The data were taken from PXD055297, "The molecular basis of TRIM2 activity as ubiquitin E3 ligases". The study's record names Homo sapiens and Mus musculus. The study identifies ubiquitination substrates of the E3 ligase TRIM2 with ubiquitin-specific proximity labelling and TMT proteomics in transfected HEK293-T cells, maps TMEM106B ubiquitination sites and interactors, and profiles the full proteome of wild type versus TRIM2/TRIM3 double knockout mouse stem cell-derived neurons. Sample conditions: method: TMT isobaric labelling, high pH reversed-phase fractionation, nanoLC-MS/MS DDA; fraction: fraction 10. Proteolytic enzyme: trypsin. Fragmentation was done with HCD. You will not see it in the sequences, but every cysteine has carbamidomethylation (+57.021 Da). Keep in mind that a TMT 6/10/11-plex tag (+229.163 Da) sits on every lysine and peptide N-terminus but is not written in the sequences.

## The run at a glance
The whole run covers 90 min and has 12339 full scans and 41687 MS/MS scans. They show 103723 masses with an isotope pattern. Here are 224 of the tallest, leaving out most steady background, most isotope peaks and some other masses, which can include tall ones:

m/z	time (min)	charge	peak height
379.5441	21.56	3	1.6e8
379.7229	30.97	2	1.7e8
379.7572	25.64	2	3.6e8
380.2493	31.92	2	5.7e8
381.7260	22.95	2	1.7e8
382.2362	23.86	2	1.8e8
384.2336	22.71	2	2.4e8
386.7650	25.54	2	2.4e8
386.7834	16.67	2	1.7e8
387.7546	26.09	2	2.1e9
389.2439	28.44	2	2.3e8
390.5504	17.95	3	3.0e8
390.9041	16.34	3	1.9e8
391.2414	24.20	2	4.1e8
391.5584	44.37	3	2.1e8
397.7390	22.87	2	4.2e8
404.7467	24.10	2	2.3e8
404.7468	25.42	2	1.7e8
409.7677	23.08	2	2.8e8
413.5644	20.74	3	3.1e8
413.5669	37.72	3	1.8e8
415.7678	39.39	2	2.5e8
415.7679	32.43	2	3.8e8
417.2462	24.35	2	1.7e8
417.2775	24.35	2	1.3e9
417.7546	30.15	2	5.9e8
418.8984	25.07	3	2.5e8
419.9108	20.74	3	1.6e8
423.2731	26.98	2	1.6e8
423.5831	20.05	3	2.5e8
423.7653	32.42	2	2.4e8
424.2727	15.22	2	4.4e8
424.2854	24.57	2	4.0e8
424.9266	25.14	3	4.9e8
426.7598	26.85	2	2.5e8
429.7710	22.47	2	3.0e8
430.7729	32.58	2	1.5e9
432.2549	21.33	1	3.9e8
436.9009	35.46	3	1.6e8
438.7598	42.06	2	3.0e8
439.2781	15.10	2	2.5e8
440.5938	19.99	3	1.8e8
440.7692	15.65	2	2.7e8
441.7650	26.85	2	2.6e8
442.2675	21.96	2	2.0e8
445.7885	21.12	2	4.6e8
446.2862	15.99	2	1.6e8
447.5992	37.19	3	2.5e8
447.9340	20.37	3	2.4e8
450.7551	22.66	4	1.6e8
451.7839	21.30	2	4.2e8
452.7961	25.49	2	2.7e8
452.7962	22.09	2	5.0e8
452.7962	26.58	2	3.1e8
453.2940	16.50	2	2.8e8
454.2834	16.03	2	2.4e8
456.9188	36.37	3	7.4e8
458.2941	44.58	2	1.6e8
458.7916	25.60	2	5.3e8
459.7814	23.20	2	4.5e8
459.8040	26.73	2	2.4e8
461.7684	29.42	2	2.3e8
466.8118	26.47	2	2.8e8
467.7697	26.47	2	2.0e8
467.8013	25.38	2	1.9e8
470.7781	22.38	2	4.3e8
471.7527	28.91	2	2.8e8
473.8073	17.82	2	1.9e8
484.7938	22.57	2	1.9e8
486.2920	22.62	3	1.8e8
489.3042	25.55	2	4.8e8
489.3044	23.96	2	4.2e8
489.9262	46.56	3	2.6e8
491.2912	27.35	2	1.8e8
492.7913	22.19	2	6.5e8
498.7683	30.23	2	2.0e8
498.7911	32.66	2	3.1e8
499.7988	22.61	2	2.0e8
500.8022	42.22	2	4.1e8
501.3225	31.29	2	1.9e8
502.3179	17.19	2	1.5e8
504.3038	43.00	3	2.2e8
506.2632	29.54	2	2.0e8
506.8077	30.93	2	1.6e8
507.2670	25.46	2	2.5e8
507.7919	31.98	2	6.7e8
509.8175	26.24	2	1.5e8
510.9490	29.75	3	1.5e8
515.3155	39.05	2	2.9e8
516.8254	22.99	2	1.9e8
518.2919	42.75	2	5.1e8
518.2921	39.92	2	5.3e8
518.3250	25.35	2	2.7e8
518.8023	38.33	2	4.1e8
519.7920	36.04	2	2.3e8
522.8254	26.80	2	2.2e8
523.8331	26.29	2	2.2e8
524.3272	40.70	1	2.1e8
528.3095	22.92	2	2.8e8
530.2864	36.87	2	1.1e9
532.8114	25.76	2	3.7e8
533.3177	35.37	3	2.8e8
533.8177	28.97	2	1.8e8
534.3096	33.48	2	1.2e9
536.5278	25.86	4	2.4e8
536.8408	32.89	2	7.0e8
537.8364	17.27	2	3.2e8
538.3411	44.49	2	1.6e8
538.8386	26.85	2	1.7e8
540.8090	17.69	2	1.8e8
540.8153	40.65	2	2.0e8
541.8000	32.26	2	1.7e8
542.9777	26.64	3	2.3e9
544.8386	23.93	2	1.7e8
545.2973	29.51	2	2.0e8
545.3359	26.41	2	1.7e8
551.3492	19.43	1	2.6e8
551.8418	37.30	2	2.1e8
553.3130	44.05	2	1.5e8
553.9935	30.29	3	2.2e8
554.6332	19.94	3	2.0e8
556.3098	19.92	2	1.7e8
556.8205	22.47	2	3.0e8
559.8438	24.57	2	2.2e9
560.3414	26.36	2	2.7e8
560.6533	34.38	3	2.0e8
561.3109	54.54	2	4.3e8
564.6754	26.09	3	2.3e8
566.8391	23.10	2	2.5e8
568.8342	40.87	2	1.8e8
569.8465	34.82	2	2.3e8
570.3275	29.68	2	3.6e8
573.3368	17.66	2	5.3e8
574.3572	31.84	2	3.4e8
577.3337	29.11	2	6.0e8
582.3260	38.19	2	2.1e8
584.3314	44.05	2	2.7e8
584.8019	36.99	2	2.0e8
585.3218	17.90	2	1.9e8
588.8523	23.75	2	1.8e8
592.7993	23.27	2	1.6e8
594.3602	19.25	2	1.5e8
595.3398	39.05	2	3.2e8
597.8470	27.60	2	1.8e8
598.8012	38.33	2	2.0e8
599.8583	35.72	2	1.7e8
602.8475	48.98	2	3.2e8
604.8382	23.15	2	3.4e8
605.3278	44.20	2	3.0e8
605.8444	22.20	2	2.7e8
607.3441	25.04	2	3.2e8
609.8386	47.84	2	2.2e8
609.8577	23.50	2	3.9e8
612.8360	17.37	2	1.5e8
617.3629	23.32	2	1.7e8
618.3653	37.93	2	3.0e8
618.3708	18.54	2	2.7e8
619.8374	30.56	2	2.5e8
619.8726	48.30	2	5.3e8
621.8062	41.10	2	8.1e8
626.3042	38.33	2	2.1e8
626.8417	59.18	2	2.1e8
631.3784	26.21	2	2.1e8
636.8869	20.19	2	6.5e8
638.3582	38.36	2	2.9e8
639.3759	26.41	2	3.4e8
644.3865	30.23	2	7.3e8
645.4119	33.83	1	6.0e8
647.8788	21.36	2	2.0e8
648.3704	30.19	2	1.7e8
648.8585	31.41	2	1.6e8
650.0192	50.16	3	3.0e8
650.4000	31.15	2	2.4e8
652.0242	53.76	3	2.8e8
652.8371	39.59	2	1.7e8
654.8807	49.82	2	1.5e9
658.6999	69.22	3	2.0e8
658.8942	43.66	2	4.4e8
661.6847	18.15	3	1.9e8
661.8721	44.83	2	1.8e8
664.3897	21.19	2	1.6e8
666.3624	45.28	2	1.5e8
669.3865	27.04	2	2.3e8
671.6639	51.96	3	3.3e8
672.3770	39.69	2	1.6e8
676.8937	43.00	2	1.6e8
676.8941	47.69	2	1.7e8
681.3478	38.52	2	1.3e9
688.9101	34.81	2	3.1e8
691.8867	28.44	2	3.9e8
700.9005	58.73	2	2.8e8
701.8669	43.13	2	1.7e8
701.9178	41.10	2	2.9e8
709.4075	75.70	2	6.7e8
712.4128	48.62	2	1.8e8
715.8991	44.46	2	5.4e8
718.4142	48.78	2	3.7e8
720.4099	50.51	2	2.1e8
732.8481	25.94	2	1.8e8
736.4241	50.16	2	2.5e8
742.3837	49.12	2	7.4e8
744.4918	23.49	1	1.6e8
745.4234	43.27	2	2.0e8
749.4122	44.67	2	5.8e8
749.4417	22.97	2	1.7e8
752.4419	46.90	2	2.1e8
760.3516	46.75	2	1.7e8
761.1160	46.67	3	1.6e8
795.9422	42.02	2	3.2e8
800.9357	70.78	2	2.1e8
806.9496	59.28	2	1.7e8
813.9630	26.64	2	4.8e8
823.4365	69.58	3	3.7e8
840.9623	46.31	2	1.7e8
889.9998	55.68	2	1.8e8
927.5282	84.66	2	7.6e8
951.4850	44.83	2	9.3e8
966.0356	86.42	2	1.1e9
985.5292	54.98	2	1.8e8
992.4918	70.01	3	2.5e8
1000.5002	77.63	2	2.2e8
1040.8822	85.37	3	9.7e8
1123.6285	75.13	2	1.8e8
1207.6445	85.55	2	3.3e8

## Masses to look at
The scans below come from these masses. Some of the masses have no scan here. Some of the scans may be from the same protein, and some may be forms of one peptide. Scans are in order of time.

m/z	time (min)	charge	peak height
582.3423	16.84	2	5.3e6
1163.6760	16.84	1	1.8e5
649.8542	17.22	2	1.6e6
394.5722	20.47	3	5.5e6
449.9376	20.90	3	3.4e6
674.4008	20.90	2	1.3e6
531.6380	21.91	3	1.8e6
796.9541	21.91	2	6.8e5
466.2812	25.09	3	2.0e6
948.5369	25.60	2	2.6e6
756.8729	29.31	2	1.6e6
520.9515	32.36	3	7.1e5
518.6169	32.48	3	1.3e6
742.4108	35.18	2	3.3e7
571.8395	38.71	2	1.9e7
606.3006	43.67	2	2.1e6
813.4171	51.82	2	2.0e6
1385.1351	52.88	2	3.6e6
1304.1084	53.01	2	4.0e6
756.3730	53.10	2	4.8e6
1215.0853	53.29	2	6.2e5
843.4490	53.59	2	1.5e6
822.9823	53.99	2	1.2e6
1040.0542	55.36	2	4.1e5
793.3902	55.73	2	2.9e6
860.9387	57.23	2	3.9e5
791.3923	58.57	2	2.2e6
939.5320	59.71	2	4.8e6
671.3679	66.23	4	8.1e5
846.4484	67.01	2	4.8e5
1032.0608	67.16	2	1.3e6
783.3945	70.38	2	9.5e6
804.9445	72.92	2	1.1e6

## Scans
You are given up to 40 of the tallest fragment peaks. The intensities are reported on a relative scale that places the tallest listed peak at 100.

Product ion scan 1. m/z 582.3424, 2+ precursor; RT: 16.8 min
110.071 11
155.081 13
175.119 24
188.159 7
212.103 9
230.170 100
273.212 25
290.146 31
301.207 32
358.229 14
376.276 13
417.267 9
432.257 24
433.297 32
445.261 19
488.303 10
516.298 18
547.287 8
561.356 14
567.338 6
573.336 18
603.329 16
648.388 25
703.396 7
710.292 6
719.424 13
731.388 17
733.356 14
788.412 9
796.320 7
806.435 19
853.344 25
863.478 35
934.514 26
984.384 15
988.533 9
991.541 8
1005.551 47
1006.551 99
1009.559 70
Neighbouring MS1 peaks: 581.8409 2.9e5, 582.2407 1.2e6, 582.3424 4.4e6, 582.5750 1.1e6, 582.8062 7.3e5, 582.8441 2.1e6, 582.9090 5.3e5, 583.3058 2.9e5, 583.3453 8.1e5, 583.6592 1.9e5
Potential peptides:
  AGSASQGK: 0.99
From: G protein-regulated inducer of neurite outgrowth 1 (Gprin1, Q3UNH4)
Fragment assignments:
230.170: intact tag
863.478: y7
433.297: y2
301.207: b1
273.212: a1
648.388: y4
445.261: b3
516.298: b4
573.336: precursor-H2O++
731.388: b6
603.329: b5
561.356: y3
358.229: b2
719.424: y5
376.276: y1
488.303: a4
417.267: a3
788.412: b7
703.396: a6

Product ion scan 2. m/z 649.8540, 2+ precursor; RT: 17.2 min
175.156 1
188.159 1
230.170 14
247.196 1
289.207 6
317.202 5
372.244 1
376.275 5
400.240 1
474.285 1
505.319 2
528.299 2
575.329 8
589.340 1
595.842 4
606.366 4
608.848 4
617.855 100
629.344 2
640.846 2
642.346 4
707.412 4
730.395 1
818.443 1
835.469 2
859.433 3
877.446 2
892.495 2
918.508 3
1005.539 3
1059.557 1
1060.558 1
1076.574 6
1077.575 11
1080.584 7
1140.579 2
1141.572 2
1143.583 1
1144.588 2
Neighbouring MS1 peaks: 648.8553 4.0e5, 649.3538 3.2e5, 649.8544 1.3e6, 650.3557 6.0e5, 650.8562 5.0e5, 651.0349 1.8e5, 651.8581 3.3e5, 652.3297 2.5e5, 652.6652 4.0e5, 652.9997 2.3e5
Potential peptides:
  SM[+15.9949]QTTEK: 0.90
From: Small EDRK-rich factor 1 (Serf1, O88892)
Fragment assignments:
617.855: precursor-CH4SO++
230.170: intact tag
289.207: a1
376.275: y1
317.202: b1
606.366: y3
707.412: y4
918.508: y6-CH4SO
859.433: b6-CH4SO
505.319: y2
528.299: b3-CH4SO
629.344: b4-CH4SO
640.846: precursor-H2O++
835.469: y5
400.240: b2-CH4SO
730.395: b5-CH4SO
589.340: y3-NH3
818.443: y5-NH3

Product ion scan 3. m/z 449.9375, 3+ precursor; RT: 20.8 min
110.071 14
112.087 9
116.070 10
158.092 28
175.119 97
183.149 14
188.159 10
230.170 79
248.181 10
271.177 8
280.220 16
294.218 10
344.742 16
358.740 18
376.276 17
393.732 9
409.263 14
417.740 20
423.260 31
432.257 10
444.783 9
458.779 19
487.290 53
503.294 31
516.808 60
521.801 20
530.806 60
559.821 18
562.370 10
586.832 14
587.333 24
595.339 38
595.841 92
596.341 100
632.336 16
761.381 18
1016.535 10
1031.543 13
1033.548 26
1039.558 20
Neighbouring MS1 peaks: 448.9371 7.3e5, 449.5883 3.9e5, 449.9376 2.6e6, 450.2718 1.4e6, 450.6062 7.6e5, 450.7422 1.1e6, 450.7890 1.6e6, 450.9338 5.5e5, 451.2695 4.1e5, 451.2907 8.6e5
Potential peptides:
  KEEAGSLR: 0.99
From: G protein-regulated inducer of neurite outgrowth 1 (Gprin1, Q3UNH4)
Fragment assignments:
175.119: y1
230.170: intact tag
530.806: b6++
487.290: b5++
503.294: y5
423.260: b3++
158.092: y1-NH3
521.801: b6-H2O++
458.779: b4++
358.740: b2++
761.381: y7
632.336: y6
294.218: b1++
432.257: y4
112.087: imm. R-NH3
271.177: y2-NH3

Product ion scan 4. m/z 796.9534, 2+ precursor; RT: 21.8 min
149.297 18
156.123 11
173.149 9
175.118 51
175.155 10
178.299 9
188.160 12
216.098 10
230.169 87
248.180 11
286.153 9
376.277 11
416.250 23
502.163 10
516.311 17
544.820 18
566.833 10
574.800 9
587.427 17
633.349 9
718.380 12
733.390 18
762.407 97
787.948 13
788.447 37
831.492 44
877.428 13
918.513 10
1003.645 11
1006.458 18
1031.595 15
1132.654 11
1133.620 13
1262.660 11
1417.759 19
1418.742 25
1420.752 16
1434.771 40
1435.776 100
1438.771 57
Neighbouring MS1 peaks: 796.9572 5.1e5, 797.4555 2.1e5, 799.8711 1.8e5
Potential peptides:
  KEDSLTASQR: 0.99
From: Small EDRK-rich factor 1 (Serf1, O88892) (or a close relative)
Fragment assignments:
762.407: y7
230.169: intact tag
175.118: y1
831.492: b3
788.447: precursor-NH3++
1006.458: y9
516.311: b5++
587.427: b1
1031.595: b5
877.428: y8
787.948: precursor-H2O++
1132.654: b6
918.513: b4
566.833: b6++
286.153: y2-NH3

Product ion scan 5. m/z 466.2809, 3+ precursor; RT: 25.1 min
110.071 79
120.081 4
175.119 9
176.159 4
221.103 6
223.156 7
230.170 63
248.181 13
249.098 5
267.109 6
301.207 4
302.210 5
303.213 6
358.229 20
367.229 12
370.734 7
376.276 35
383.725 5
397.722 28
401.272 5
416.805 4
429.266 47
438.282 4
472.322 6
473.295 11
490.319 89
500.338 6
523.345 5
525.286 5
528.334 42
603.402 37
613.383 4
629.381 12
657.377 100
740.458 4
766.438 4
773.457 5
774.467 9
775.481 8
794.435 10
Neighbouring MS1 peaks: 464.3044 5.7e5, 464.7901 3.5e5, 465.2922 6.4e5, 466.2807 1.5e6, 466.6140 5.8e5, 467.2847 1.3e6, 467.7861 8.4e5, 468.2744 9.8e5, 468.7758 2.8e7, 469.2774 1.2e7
Potential peptides:
  QAVEHINK: 0.99
From: Alpha-enolase (Eno1, P17182)
Fragment assignments:
657.377: b4
490.319: y2
110.071: imm. H
230.170: intact tag
429.266: b2
528.334: b3
603.402: y3
376.276: y1
397.722: b5++
358.229: b1
629.381: a4
473.295: y2-NH3
794.435: b5
370.734: y4++
500.338: a3
267.109: internal-EH
249.098: internal-EH-H2O
401.272: a2
766.438: a5
740.458: y4

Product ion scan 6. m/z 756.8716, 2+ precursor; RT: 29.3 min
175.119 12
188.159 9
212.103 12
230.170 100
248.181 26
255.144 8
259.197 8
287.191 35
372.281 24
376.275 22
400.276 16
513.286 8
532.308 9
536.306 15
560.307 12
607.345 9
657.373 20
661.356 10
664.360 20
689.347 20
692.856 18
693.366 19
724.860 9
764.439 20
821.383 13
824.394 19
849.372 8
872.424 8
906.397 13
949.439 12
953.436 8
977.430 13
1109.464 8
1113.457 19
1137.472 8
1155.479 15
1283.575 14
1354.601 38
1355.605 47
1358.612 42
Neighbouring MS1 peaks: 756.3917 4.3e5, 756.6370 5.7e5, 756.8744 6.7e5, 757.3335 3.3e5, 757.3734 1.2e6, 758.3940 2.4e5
Potential peptides:
  GICECGACK: 0.99
From: Integrin beta-1 (Itgb1, P09055)
Fragment assignments:
230.170: intact tag
287.191: b1
372.281: a2
376.275: y1
664.360: y4
689.347: b4
824.394: y5
1113.457: y7
400.276: b2
536.306: y2
977.430: b7
906.397: b6
821.383: a5
949.439: a7
560.307: b3
661.356: a4
532.308: a3
607.345: y3
259.197: a1
849.372: b5
953.436: y6
1137.472: b8

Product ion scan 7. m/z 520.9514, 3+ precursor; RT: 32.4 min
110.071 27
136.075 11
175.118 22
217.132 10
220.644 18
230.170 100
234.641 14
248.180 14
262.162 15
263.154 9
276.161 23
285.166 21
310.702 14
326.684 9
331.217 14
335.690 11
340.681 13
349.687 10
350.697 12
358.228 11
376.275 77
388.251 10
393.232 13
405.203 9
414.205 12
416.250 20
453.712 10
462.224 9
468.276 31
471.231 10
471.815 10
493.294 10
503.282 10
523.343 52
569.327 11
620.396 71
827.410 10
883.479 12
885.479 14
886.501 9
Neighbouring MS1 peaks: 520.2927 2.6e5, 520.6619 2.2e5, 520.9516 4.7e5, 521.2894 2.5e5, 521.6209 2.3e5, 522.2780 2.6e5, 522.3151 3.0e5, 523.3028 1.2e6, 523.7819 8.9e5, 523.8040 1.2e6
Potential peptides:
  THTEENPFK: 0.99
From: Zinc finger protein 59 (Zfp59, P16373)
Fragment assignments:
230.170: intact tag
376.275: y1
620.396: y3
523.343: y2
468.276: b2
110.071: imm. H
276.161: b3-H2O++
285.166: b3++
310.702: y3++
234.641: b2++
331.217: b1
340.681: b4-H2O++
414.205: b5++
569.327: b3
471.231: b6++
827.410: b5
349.687: b4++
462.224: b6-H2O++
405.203: b5-H2O++

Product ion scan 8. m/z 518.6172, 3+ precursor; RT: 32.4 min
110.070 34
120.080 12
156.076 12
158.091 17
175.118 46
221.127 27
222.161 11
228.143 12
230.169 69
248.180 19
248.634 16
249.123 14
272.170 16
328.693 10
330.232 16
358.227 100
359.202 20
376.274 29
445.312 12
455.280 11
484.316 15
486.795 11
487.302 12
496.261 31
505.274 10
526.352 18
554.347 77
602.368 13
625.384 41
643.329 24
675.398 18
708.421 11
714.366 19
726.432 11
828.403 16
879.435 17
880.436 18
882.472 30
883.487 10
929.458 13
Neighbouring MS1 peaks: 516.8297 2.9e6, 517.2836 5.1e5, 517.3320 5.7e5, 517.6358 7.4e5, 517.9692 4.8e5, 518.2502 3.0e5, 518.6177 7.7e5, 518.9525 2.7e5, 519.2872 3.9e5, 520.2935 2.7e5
Potential peptides:
  GAPVATNAFHSPR: 0.99
From: GPI-anchor transamidase component PIGS (Pigs, Q6PD26)
Fragment assignments:
358.227: b2
554.347: b4
230.169: intact tag
175.118: y1
625.384: b5
110.070: imm. H
496.261: y4
643.329: y5
359.202: y3
714.366: y6
526.352: a4
158.091: y1-NH3
828.403: y7
330.232: a2
272.170: y2
248.634: y4++
929.458: y8
120.080: imm. F
708.421: b6-H2O
455.280: b3
726.432: b6

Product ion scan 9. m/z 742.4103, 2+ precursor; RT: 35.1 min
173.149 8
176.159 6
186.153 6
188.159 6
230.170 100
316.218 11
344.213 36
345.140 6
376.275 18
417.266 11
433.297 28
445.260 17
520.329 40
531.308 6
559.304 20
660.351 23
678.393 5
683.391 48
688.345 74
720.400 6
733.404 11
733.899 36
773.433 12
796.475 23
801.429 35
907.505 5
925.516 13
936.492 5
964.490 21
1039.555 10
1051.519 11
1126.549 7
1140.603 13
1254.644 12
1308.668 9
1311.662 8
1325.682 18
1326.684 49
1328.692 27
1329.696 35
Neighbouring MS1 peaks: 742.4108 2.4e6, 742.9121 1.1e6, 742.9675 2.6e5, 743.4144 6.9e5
Potential peptides:
  NTNEIYSGK: 0.99
From: Integrin beta-1 (Itgb1, P09055)
Fragment assignments:
230.170: intact tag
688.345: b4
683.391: y4
520.329: y3
733.899: precursor-NH3++
344.213: b1
801.429: b5
433.297: y2
796.475: y5
660.351: a4
964.490: b6
559.304: b3
376.275: y1
445.260: b2
925.516: y6
1140.603: y8
773.433: a5
316.218: a1
733.404: precursor-H2O++
417.266: a2
1051.519: b7
1039.555: y7
345.140: internal-TNE
531.308: a3
907.505: y6-H2O
936.492: a6

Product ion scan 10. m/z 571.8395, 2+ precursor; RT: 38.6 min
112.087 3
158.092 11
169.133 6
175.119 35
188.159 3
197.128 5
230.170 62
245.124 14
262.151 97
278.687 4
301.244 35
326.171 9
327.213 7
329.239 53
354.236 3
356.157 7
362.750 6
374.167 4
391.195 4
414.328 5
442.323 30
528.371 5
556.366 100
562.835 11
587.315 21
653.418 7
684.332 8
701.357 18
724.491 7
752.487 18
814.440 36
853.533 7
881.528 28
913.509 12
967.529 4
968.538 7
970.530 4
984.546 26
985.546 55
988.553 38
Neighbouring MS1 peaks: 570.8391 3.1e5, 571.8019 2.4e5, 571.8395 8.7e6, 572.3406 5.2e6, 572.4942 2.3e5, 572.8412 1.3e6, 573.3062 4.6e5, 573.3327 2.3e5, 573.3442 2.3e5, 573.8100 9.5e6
Potential peptides:
  VINPVESR: 0.99
From: GPI-anchor transamidase component PIGS (Pigs, Q6PD26)
Fragment assignments:
556.366: b3
262.151: y2
230.170: intact tag
329.239: b1
814.440: y7
301.244: a1
175.119: y1
442.323: b2
881.528: b6
587.315: y5
752.487: b5
701.357: y6
245.124: y2-NH3
158.092: y1-NH3
562.835: precursor-H2O++
326.171: internal-PVE
684.332: y6-NH3
724.491: a5
653.418: b4
853.533: a6
169.133: internal-PV-CO
414.328: a2
197.128: internal-PV
528.371: a3
374.167: y3-NH3
391.195: y3
112.087: imm. R-NH3

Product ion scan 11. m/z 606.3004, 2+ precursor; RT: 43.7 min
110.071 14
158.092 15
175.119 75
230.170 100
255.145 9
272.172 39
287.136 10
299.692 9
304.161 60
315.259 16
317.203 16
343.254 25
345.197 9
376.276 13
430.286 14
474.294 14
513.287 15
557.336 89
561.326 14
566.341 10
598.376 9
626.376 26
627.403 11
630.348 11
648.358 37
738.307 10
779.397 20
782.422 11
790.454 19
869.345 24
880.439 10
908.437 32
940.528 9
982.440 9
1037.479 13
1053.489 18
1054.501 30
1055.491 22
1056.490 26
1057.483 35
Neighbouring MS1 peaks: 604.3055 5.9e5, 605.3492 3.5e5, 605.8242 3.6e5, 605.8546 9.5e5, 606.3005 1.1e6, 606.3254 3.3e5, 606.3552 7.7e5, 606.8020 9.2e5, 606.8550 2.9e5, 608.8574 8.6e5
Potential peptides:
  LMSSMEER: 0.99
From: EMILIN-1 (Emilin1, Q99K41)
Fragment assignments:
230.170: intact tag
175.119: y1
304.161: y2
648.358: b4
908.437: b6
343.254: b1
869.345: y7
779.397: b5
315.259: a1
158.092: y1-NH3
561.326: b3
474.294: b2
1037.479: b7
630.348: b4-H2O
738.307: y6
880.439: a6
287.136: y2-NH3

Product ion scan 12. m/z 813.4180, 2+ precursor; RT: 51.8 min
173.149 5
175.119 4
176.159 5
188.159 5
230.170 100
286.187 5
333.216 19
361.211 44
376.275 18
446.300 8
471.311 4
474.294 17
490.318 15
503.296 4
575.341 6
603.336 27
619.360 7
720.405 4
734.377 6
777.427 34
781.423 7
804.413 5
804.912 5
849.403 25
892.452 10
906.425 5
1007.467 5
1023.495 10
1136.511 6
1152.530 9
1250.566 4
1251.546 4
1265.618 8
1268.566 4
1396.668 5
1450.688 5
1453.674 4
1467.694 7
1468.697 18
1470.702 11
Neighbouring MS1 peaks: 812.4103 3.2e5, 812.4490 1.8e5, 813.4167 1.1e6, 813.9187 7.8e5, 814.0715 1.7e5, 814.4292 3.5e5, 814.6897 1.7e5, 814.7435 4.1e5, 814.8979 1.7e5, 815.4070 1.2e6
Potential peptides:
  MIEMDGTENK: 0.99
From: Alpha-enolase (Eno1, P17182)
Fragment assignments:
230.170: intact tag
361.211: b1
777.427: y5
603.336: b3
849.403: b5
333.216: a1
376.275: y1
474.294: b2
490.318: y2
1023.495: y7
892.452: y6
1152.530: y8
1265.618: y9
446.300: a2
619.360: y3
575.341: a3
734.377: b4
1136.511: b8
804.912: precursor-H2O++ iso1
906.425: b6
1007.467: b7
804.413: precursor-H2O++
1250.566: b9
720.405: y4

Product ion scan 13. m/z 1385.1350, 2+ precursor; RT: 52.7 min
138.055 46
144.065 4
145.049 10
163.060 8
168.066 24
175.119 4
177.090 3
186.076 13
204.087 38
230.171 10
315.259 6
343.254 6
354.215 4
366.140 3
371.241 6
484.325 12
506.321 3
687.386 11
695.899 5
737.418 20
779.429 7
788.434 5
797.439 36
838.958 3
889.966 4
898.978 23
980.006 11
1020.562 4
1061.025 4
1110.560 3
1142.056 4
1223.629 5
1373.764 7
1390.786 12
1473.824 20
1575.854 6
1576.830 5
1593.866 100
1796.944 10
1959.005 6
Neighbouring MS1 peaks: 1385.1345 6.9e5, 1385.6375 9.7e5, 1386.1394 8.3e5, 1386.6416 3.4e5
Potential peptides:
  IYN[+1378.4757]ASELPVR: 0.90
From: GPI-anchor transamidase component PIGS (Pigs, Q6PD26)
Fragment assignments:
1593.866: Y1
138.055: oxonium HexNAc fragment
204.087: oxonium HexNAc
797.439: Y1++
168.066: oxonium HexNAc-2H2O
898.978: Y2++
186.076: oxonium HexNAc-H2O
1390.786: Y0
484.325: y4
980.006: Y3++
1796.944: Y2
230.171: intact tag
1959.005: Y3
315.259: a1
371.241: y3
343.254: b1
695.899: Y0++
354.215: y3-NH3
1061.025: Y4++
144.065: oxonium HexNAc fragment
1142.056: Y5++
1020.562: b7
175.119: y1
506.321: b2
366.140: oxonium HexHexNAc

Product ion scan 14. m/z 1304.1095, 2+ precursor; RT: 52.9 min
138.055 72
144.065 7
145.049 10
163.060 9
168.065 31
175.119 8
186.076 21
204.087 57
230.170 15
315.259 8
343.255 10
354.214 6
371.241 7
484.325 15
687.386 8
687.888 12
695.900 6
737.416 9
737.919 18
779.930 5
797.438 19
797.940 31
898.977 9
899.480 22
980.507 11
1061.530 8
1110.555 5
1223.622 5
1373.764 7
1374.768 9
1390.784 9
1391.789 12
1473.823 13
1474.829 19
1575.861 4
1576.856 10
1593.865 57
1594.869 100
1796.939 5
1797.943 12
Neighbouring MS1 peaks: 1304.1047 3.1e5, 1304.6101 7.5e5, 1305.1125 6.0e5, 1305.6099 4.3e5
Potential peptides:
  IYN[+1216.4229]ASELPVR: 0.90
From: GPI-anchor transamidase component PIGS (Pigs, Q6PD26)
Fragment assignments:
1594.869: Y1 iso1
138.055: oxonium HexNAc fragment
204.087: oxonium HexNAc
1593.865: Y1
168.065: oxonium HexNAc-2H2O
797.940: Y1++ iso1
186.076: oxonium HexNAc-H2O
797.438: Y1++
230.170: intact tag
484.325: y4
1391.789: Y0 iso1
343.255: b1
1390.784: Y0
898.977: Y2++
175.119: y1
315.259: a1
371.241: y3
144.065: oxonium HexNAc fragment
354.214: y3-NH3
695.900: Y0++
1796.939: Y2

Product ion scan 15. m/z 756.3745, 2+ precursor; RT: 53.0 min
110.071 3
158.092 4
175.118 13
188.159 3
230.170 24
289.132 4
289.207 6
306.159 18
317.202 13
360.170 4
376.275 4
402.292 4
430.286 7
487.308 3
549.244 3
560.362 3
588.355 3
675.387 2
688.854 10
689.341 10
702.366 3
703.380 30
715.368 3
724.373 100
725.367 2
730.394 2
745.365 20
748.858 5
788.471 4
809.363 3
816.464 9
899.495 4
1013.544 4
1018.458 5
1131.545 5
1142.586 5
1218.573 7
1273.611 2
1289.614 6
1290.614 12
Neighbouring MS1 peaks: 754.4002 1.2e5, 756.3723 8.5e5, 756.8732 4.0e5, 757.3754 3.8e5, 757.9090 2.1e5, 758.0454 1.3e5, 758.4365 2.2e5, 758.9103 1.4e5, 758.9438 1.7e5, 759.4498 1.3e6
Potential peptides:
  SLGTDLM[+15.9949]NEMR: 0.99
From: Integrin beta-1 (Itgb1, P09055)
Fragment assignments:
724.373: precursor-CH4SO++
703.380: b5
230.170: intact tag
745.365: y6-CH4SO
306.159: y2
317.202: b1
175.118: y1
816.464: b6
430.286: b2
289.207: a1
1131.545: y10-CH4SO
1018.458: y9-CH4SO
1142.586: b9-CH4SO
402.292: a2
158.092: y1-NH3
788.471: a6
1013.544: b8-CH4SO
289.132: y2-NH3
487.308: b3
549.244: y4
809.363: y6
588.355: b4
560.362: a4
675.387: a5

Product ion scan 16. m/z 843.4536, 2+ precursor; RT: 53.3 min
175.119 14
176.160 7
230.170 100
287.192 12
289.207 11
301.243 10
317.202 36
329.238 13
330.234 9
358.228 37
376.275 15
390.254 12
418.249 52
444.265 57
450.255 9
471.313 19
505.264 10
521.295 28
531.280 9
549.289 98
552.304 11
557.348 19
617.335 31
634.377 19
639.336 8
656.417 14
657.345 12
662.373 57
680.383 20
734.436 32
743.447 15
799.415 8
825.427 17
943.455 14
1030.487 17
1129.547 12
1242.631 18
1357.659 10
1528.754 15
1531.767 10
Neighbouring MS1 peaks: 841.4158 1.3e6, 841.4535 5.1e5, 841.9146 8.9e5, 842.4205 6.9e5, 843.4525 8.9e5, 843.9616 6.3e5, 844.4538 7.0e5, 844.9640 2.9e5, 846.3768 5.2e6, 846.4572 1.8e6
Potential peptides:
  VDIVSPGGDNAGSLR: 0.99
From: G protein-regulated inducer of neurite outgrowth 1 (Gprin1, Q3UNH4)
Fragment assignments:
230.170: intact tag
444.265: b2
617.335: y6
557.348: b3
1242.631: y13
1030.487: y11
743.447: b5
943.455: y10
175.119: y1
656.417: b4
329.238: b1
1129.547: y12
1357.659: y14
301.243: a1

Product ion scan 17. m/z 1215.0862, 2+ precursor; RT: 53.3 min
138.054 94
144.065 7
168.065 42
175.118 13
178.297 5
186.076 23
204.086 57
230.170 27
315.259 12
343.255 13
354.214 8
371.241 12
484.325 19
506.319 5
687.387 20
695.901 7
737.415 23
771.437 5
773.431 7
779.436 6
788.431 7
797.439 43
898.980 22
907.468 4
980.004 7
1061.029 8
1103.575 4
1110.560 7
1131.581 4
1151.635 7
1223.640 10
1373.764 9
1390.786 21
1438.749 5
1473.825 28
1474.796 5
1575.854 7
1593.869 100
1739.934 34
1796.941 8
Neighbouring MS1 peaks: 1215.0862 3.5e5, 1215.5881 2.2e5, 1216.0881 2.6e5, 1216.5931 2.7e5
Potential peptides:
  IYN[+1038.3751]ASELPVR: 0.90
From: GPI-anchor transamidase component PIGS (Pigs, Q6PD26)
Fragment assignments:
1593.869: Y1
138.054: oxonium HexNAc fragment
204.086: oxonium HexNAc
797.439: Y1++
168.065: oxonium HexNAc-2H2O
1739.934: Y1+Fuc
230.170: intact tag
186.076: oxonium HexNAc-H2O
898.980: Y2++
1390.786: Y0
484.325: y4
343.255: b1
175.118: y1
315.259: a1
371.241: y3
354.214: y3-NH3
1796.941: Y2
1061.029: Y4++
144.065: oxonium HexNAc fragment
980.004: Y3++
695.901: Y0++
771.437: y7
506.319: b2
907.468: b6

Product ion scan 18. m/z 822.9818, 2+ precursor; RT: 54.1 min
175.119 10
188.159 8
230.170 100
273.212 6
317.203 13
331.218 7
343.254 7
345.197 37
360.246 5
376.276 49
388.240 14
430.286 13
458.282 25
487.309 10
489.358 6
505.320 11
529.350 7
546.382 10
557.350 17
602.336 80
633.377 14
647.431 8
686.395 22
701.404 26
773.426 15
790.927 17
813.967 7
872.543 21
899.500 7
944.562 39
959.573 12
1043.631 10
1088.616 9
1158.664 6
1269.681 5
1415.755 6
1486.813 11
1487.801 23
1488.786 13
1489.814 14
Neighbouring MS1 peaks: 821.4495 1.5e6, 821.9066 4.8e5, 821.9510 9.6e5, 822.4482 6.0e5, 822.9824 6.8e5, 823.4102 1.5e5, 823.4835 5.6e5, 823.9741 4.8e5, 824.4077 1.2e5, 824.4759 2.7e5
Potential peptides:
  DIVESPGATGLK: 0.99
From: Transmembrane protein 130 (Tmem130, Q6NXM3)
Fragment assignments:
230.170: intact tag
376.276: y1
345.197: b1
458.282: b2
686.395: b4
872.543: y7
557.350: b3
773.426: b5
430.286: a2
317.203: a1
959.573: y8
546.382: y3
1088.616: y9
647.431: y4
529.350: a3
489.358: y2
1269.681: b11

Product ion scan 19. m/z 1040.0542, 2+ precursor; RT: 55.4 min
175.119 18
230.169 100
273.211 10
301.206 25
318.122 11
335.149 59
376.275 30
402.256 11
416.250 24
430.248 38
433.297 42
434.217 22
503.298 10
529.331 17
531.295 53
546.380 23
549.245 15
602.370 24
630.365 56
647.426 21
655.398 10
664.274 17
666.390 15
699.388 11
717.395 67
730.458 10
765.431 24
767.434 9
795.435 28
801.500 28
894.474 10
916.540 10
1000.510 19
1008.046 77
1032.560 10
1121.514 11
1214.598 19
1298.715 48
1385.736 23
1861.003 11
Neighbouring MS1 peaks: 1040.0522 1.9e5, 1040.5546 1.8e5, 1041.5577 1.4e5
Potential peptides:
  AETVSPGEVDAM[+15.9949]TLGK: 0.99
From: G protein-regulated inducer of neurite outgrowth 1 (Gprin1, Q3UNH4)
Fragment assignments:
230.169: intact tag
717.395: b5
630.365: b4
531.295: b3
1298.715: y11-CH4SO
433.297: y2
430.248: b2
376.275: y1
801.500: y6-CH4SO
301.206: b1
602.370: a4
546.380: y3
1385.736: y12-CH4SO
647.426: y4
1214.598: b10
1000.510: b8
699.388: b5-H2O
402.256: a2
730.458: y5-CH4SO
503.298: a3
273.211: a1

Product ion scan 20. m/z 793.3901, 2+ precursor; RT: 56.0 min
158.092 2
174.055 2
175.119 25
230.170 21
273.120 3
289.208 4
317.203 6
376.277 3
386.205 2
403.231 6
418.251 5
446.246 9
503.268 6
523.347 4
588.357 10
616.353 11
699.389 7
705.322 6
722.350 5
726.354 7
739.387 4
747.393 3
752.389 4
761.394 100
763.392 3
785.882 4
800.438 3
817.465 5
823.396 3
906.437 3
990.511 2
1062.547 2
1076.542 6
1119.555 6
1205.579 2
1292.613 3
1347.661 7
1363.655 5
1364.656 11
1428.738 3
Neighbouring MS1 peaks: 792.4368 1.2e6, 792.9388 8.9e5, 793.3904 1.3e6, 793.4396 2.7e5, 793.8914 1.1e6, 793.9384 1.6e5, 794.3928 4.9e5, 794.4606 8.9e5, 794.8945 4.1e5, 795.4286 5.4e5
Potential peptides:
  SEGLM[+15.9949]TW[+3.9949]ELDR: 0.90
From: GPI-anchor transamidase component PIGS (Pigs, Q6PD26)
Fragment assignments:
761.394: precursor-CH4SO++
175.119: y1
230.170: intact tag
616.353: b4
588.357: a4
446.246: b2
1347.661: b10-CH4SO
699.389: b5-CH4SO
1076.542: y9-CH4SO
705.322: y5-NH3
503.268: b3
1119.555: b8-CH4SO
317.203: b1
403.231: y3
418.251: a2
722.350: y5
289.208: a1
273.120: y2-NH3
906.437: y7-CH4SO
823.396: y6
800.438: b6-CH4SO
763.392: b5
1205.579: y10-CH4SO
990.511: b7-CH4SO
158.092: y1-NH3
386.205: y3-NH3

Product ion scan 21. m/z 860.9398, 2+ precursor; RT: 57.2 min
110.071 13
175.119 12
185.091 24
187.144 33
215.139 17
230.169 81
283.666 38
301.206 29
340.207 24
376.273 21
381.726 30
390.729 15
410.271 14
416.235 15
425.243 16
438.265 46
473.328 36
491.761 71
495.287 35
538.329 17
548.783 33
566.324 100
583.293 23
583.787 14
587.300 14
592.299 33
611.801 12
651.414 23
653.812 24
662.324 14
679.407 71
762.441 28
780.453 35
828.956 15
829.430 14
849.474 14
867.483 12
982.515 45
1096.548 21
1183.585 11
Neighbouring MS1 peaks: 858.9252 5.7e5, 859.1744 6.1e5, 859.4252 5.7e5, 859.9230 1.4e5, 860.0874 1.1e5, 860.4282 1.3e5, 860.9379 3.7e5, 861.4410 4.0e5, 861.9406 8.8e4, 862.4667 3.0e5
Potential peptides:
  AHGALTSDNSGTTLF: 0.99
From: G protein-regulated inducer of neurite outgrowth 1 (Gprin1, Q3UNH4)
Fragment assignments:
566.324: b4
230.169: intact tag
679.407: b5
491.761: b8++
438.265: b2
982.515: b8
780.453: b6
495.287: b3
592.299: b10++
548.783: b9++
187.144: internal-LT-CO
301.206: b1
762.441: b6-H2O
583.293: b10-H2O++
651.414: a5
1096.548: b9
215.139: internal-LT
538.329: a4
425.243: b7-H2O++
410.271: a2
662.324: b12-H2O++
583.787: b10-NH3++
849.474: b7-H2O
110.071: imm. H
611.801: b11-H2O++
867.483: b7
1183.585: b10

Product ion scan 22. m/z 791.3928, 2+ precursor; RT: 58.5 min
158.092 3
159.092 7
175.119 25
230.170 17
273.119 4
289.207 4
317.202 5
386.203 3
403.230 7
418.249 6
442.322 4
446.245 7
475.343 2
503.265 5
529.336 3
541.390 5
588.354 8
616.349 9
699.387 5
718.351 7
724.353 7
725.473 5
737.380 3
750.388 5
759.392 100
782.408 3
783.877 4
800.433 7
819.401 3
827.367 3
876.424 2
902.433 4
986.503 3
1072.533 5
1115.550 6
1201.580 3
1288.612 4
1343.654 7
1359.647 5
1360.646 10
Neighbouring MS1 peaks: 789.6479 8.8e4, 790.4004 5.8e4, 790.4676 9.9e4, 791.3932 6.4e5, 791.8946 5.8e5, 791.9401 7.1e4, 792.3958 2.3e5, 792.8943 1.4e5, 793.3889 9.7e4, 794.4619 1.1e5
Compared with scan 20, the neutral mass is about 3.99 Da lighter. Recurring here: scan 20's b1, b2, b3, b4, y1 and y3. Shifted by that mass: that scan's y5 to 718.351, y6 to 819.401.
Potential peptides:
  SEGLM[+15.9949]TWELDR: 0.99
From: GPI-anchor transamidase component PIGS (Pigs, Q6PD26)
Fragment assignments:
759.392: precursor-CH4SO++
175.119: y1
230.170: intact tag
616.349: b4
588.354: a4
446.245: b2
159.092: imm. W
800.433: b6-CH4SO
403.230: y3
718.351: y5
1115.550: b8-CH4SO
418.249: a2
317.202: b1
503.265: b3
699.387: b5-CH4SO
902.433: y7-CH4SO
273.119: y2-NH3
289.207: a1
819.401: y6
1201.580: y10-CH4SO
386.203: y3-NH3
158.092: y1-NH3

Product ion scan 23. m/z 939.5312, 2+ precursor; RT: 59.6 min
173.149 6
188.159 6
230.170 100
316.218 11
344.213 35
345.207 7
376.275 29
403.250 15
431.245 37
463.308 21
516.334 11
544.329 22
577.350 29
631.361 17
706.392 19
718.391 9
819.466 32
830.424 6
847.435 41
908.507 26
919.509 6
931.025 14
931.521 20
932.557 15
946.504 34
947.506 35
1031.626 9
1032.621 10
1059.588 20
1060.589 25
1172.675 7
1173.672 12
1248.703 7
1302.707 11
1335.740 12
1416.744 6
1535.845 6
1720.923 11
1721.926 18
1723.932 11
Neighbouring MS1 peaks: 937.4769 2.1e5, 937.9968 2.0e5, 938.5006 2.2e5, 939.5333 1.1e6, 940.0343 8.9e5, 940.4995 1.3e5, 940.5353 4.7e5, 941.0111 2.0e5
Potential peptides:
  NSLSSEVILENSK: 0.99
From: Integrin beta-1 (Itgb1, P09055)
Fragment assignments:
230.170: intact tag
847.435: b6
431.245: b2
947.506: b7 iso1
344.213: b1
946.504: b7
577.350: y3
376.275: y1
1060.589: b8 iso1
544.329: b3
463.308: y2
1059.588: b8
931.521: precursor-NH3++ iso1
706.392: y4
631.361: b4
403.250: a2
932.557: y6
931.025: precursor-NH3++
316.218: a1
516.334: a3
1032.621: y7 iso1
718.391: b5
1031.626: y7
1172.675: b9

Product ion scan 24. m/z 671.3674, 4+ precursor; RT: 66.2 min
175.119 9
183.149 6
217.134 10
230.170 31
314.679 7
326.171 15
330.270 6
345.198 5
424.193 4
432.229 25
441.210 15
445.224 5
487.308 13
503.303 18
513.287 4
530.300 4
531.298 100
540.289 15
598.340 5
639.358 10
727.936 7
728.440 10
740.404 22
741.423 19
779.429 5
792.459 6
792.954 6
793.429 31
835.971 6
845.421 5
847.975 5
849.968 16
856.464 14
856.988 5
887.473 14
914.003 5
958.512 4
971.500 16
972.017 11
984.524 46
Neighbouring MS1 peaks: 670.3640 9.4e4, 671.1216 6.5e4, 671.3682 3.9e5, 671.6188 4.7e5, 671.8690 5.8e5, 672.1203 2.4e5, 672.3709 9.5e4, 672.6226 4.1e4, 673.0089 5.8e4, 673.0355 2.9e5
Potential peptides:
  DSVPLDDQEKLPFTVVHER: 0.99
From: GPI-anchor transamidase component PIGS (Pigs, Q6PD26)
Fragment assignments:
531.298: b3
984.524: y8
793.429: b10++
230.170: intact tag
432.229: b2
740.404: y6
503.303: a3
849.968: b11++
540.289: y4
326.171: internal-PLD
856.464: b6
887.473: y7
487.308: internal-EK
639.358: y5
728.440: y10++ iso1
175.119: y1
727.936: y10++
792.459: y11++
847.975: y12-NH3++
914.003: y13++
345.198: b1
424.193: y3-NH3
513.287: b3-H2O

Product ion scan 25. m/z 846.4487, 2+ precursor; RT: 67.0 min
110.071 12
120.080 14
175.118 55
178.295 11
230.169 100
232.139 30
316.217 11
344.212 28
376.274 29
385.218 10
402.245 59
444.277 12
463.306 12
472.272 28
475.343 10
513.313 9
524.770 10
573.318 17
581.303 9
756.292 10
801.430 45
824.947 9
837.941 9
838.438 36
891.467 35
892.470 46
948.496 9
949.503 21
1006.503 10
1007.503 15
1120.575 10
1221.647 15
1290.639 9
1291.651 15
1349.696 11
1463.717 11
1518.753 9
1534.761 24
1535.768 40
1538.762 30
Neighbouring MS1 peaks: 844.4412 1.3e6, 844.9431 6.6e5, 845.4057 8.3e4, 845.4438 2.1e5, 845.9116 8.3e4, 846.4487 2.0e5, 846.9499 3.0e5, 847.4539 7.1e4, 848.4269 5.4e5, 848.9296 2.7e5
Potential peptides:
  NQTIDFLNDNIR: 0.99
From: Tetraspanin-15 (Tspan15, F7BWT7)
Fragment assignments:
230.169: intact tag
402.245: y3
175.118: y1
801.430: b5
891.467: y7
344.212: b1
472.272: b2
573.318: b3
120.080: imm. F
444.277: a2
316.217: a1
385.218: y3-NH3
1006.503: y8
837.941: precursor-NH3++
1290.639: b9
948.496: b6

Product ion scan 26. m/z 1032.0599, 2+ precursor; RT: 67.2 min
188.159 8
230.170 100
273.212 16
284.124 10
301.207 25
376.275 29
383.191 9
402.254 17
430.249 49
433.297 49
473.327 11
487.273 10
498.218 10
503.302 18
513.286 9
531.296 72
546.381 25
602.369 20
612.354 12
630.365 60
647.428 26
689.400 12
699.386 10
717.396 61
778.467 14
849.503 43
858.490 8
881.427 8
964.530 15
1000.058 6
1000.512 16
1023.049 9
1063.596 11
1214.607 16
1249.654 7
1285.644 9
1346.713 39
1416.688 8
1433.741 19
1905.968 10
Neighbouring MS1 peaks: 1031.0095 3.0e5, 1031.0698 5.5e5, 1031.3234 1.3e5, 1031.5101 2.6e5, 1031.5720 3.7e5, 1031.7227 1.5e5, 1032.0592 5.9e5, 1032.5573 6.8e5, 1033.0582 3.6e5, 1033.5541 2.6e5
Against scan 19, this peptide measures about 15.99 Da lighter. Recurring here: that scan's b4, b5, b8, b10, y1, y2, y3 and y4.
Potential peptides:
  AETVSPGEVDAMTLGK: 0.99
From: G protein-regulated inducer of neurite outgrowth 1 (Gprin1, Q3UNH4)
Fragment assignments:
230.170: intact tag
531.296: b3
717.396: b5
630.365: b4
433.297: y2
430.249: b2
849.503: y6
1346.713: y11
376.275: y1
647.428: y4
546.381: y3
301.207: b1
602.369: a4
1433.741: y12
503.302: a3
402.254: a2
1000.512: b8
1214.607: b10
273.212: a1
964.530: y7
778.467: y5
612.354: b4-H2O
689.400: a5
1063.596: y8
498.218: internal-PGEVD
699.386: b5-H2O
284.124: internal-PGE
1285.644: b11
1023.049: precursor-H2O++
383.191: internal-PGEV
513.286: b3-H2O
1416.688: b12
1249.654: y10

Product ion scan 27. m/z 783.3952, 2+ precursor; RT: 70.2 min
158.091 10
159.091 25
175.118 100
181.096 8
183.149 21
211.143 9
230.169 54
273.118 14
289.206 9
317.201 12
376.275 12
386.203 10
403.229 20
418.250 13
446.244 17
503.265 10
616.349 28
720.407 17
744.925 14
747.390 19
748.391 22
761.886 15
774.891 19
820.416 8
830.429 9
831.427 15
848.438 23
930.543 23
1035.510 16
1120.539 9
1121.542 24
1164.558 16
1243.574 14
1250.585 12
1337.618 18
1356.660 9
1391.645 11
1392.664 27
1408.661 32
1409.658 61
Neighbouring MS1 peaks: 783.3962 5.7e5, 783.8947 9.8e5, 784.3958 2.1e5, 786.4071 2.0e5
Compared with scan 22, the neutral mass is about 16.00 Da lighter. The peaks in common include scan 22's b1, b2, b3, b4, y1 and y3.
Potential peptides:
  SEGLMTWELDR: 0.99
From: GPI-anchor transamidase component PIGS (Pigs, Q6PD26)
Fragment assignments:
175.118: y1
230.169: intact tag
616.349: b4
159.091: imm. W
848.438: b6
403.229: y3
747.390: b5
446.244: b2
273.118: y2-NH3
418.250: a2
317.201: b1
503.265: b3
158.091: y1-NH3
386.203: y3-NH3
830.429: b6-H2O
1120.539: y9
289.206: a1

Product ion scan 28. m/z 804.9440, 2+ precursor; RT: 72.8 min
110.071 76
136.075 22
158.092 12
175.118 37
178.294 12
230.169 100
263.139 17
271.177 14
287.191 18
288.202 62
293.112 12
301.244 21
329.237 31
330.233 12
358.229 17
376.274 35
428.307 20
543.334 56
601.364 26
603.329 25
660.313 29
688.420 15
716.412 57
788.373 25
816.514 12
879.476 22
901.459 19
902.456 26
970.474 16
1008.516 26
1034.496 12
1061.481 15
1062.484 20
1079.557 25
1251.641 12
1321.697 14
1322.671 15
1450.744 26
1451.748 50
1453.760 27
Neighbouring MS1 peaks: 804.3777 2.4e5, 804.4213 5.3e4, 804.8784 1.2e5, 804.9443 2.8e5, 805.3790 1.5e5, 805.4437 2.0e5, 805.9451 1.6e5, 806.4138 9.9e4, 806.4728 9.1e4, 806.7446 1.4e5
Potential peptides:
  GASTGIYEALELR: 0.99
From: Alpha-enolase (Eno1, P17182) (or a close relative)
Fragment assignments:
230.169: intact tag
288.202: y2
716.412: b6
175.118: y1
1008.516: b8
601.364: y5
1079.557: b9
603.329: b5
879.476: b7
136.075: imm. Y
287.191: b1
358.229: b2
688.420: a6
271.177: y2-NH3
158.092: y1-NH3
1251.641: y11
330.233: a2

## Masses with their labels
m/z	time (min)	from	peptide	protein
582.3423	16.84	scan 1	AGSASQGK	Gprin1
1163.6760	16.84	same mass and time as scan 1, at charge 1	AGSASQGK	Gprin1
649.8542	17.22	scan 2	SM[+15.9949]QTTEK	Serf1
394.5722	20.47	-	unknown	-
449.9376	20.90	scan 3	KEEAGSLR	Gprin1
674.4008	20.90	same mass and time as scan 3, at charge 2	KEEAGSLR	Gprin1
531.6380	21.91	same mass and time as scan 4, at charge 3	KEDSLTASQR	Serf1 (or a close relative)
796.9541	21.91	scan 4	KEDSLTASQR	Serf1 (or a close relative)
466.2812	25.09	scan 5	QAVEHINK	Eno1
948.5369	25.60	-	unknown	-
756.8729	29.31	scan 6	GICECGACK	Itgb1
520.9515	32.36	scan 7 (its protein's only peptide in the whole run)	THTEENPFK	Zfp59 (rests on one peptide)
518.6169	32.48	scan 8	GAPVATNAFHSPR	Pigs
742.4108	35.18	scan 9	NTNEIYSGK	Itgb1
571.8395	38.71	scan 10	VINPVESR	Pigs
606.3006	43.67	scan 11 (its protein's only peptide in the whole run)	LMSSMEER	Emilin1 (rests on one peptide)
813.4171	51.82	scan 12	MIEMDGTENK	Eno1
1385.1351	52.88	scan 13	IYN[+1378.4757]ASELPVR	Pigs
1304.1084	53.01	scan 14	IYN[+1216.4229]ASELPVR	Pigs
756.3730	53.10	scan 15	SLGTDLM[+15.9949]NEMR	Itgb1
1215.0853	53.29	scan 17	IYN[+1038.3751]ASELPVR	Pigs
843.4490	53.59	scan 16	VDIVSPGGDNAGSLR	Gprin1
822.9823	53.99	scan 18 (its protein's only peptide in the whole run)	DIVESPGATGLK	Tmem130 (rests on one peptide)
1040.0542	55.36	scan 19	AETVSPGEVDAM[+15.9949]TLGK	Gprin1
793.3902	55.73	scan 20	SEGLM[+15.9949]TW[+3.9949]ELDR	Pigs
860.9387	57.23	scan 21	AHGALTSDNSGTTLF	Gprin1
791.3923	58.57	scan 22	SEGLM[+15.9949]TWELDR	Pigs
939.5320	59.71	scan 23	NSLSSEVILENSK	Itgb1
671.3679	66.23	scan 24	DSVPLDDQEKLPFTVVHER	Pigs
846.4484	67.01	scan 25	NQTIDFLNDNIR	Tspan15
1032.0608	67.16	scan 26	AETVSPGEVDAMTLGK	Gprin1
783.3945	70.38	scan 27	SEGLMTWELDR	Pigs
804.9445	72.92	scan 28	GASTGIYEALELR	Eno1 (or a close relative)

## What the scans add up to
- Scans 1, 3, 16, 19, 21 and 26: 5 peptides of G protein-regulated inducer of neurite outgrowth 1 (Gprin1, Q3UNH4). These scans cover residues 65-79, 121-128, 178-192 and 483-506 of its 932 residues.
- Scans 2 and 4: 2 peptides of Small EDRK-rich factor 1 (Serf1, O88892). These scans cover residues 27-36 and 56-62 of its 62 residues. 1 of the peptides could also come from a close relative.
- Scans 5, 12 and 28: 3 peptides of Alpha-enolase (Eno1, P17182). These scans cover residues 38-50, 64-71 and 94-103 of its 434 residues. 1 of the peptides could also come from a close relative.
- Scans 6, 9, 15 and 23: 4 peptides of Integrin beta-1 (Itgb1, P09055). These scans cover residues 164-174, 376-388, 543-551 and 611-619 of its 798 residues.
- Scans 8, 10, 13, 14, 17, 20, 22, 24 and 27: 5 peptides of GPI-anchor transamidase component PIGS (Pigs, Q6PD26). These scans cover residues 72-90, 303-310, 343-355, 368-377 and 415-425 of its 555 residues.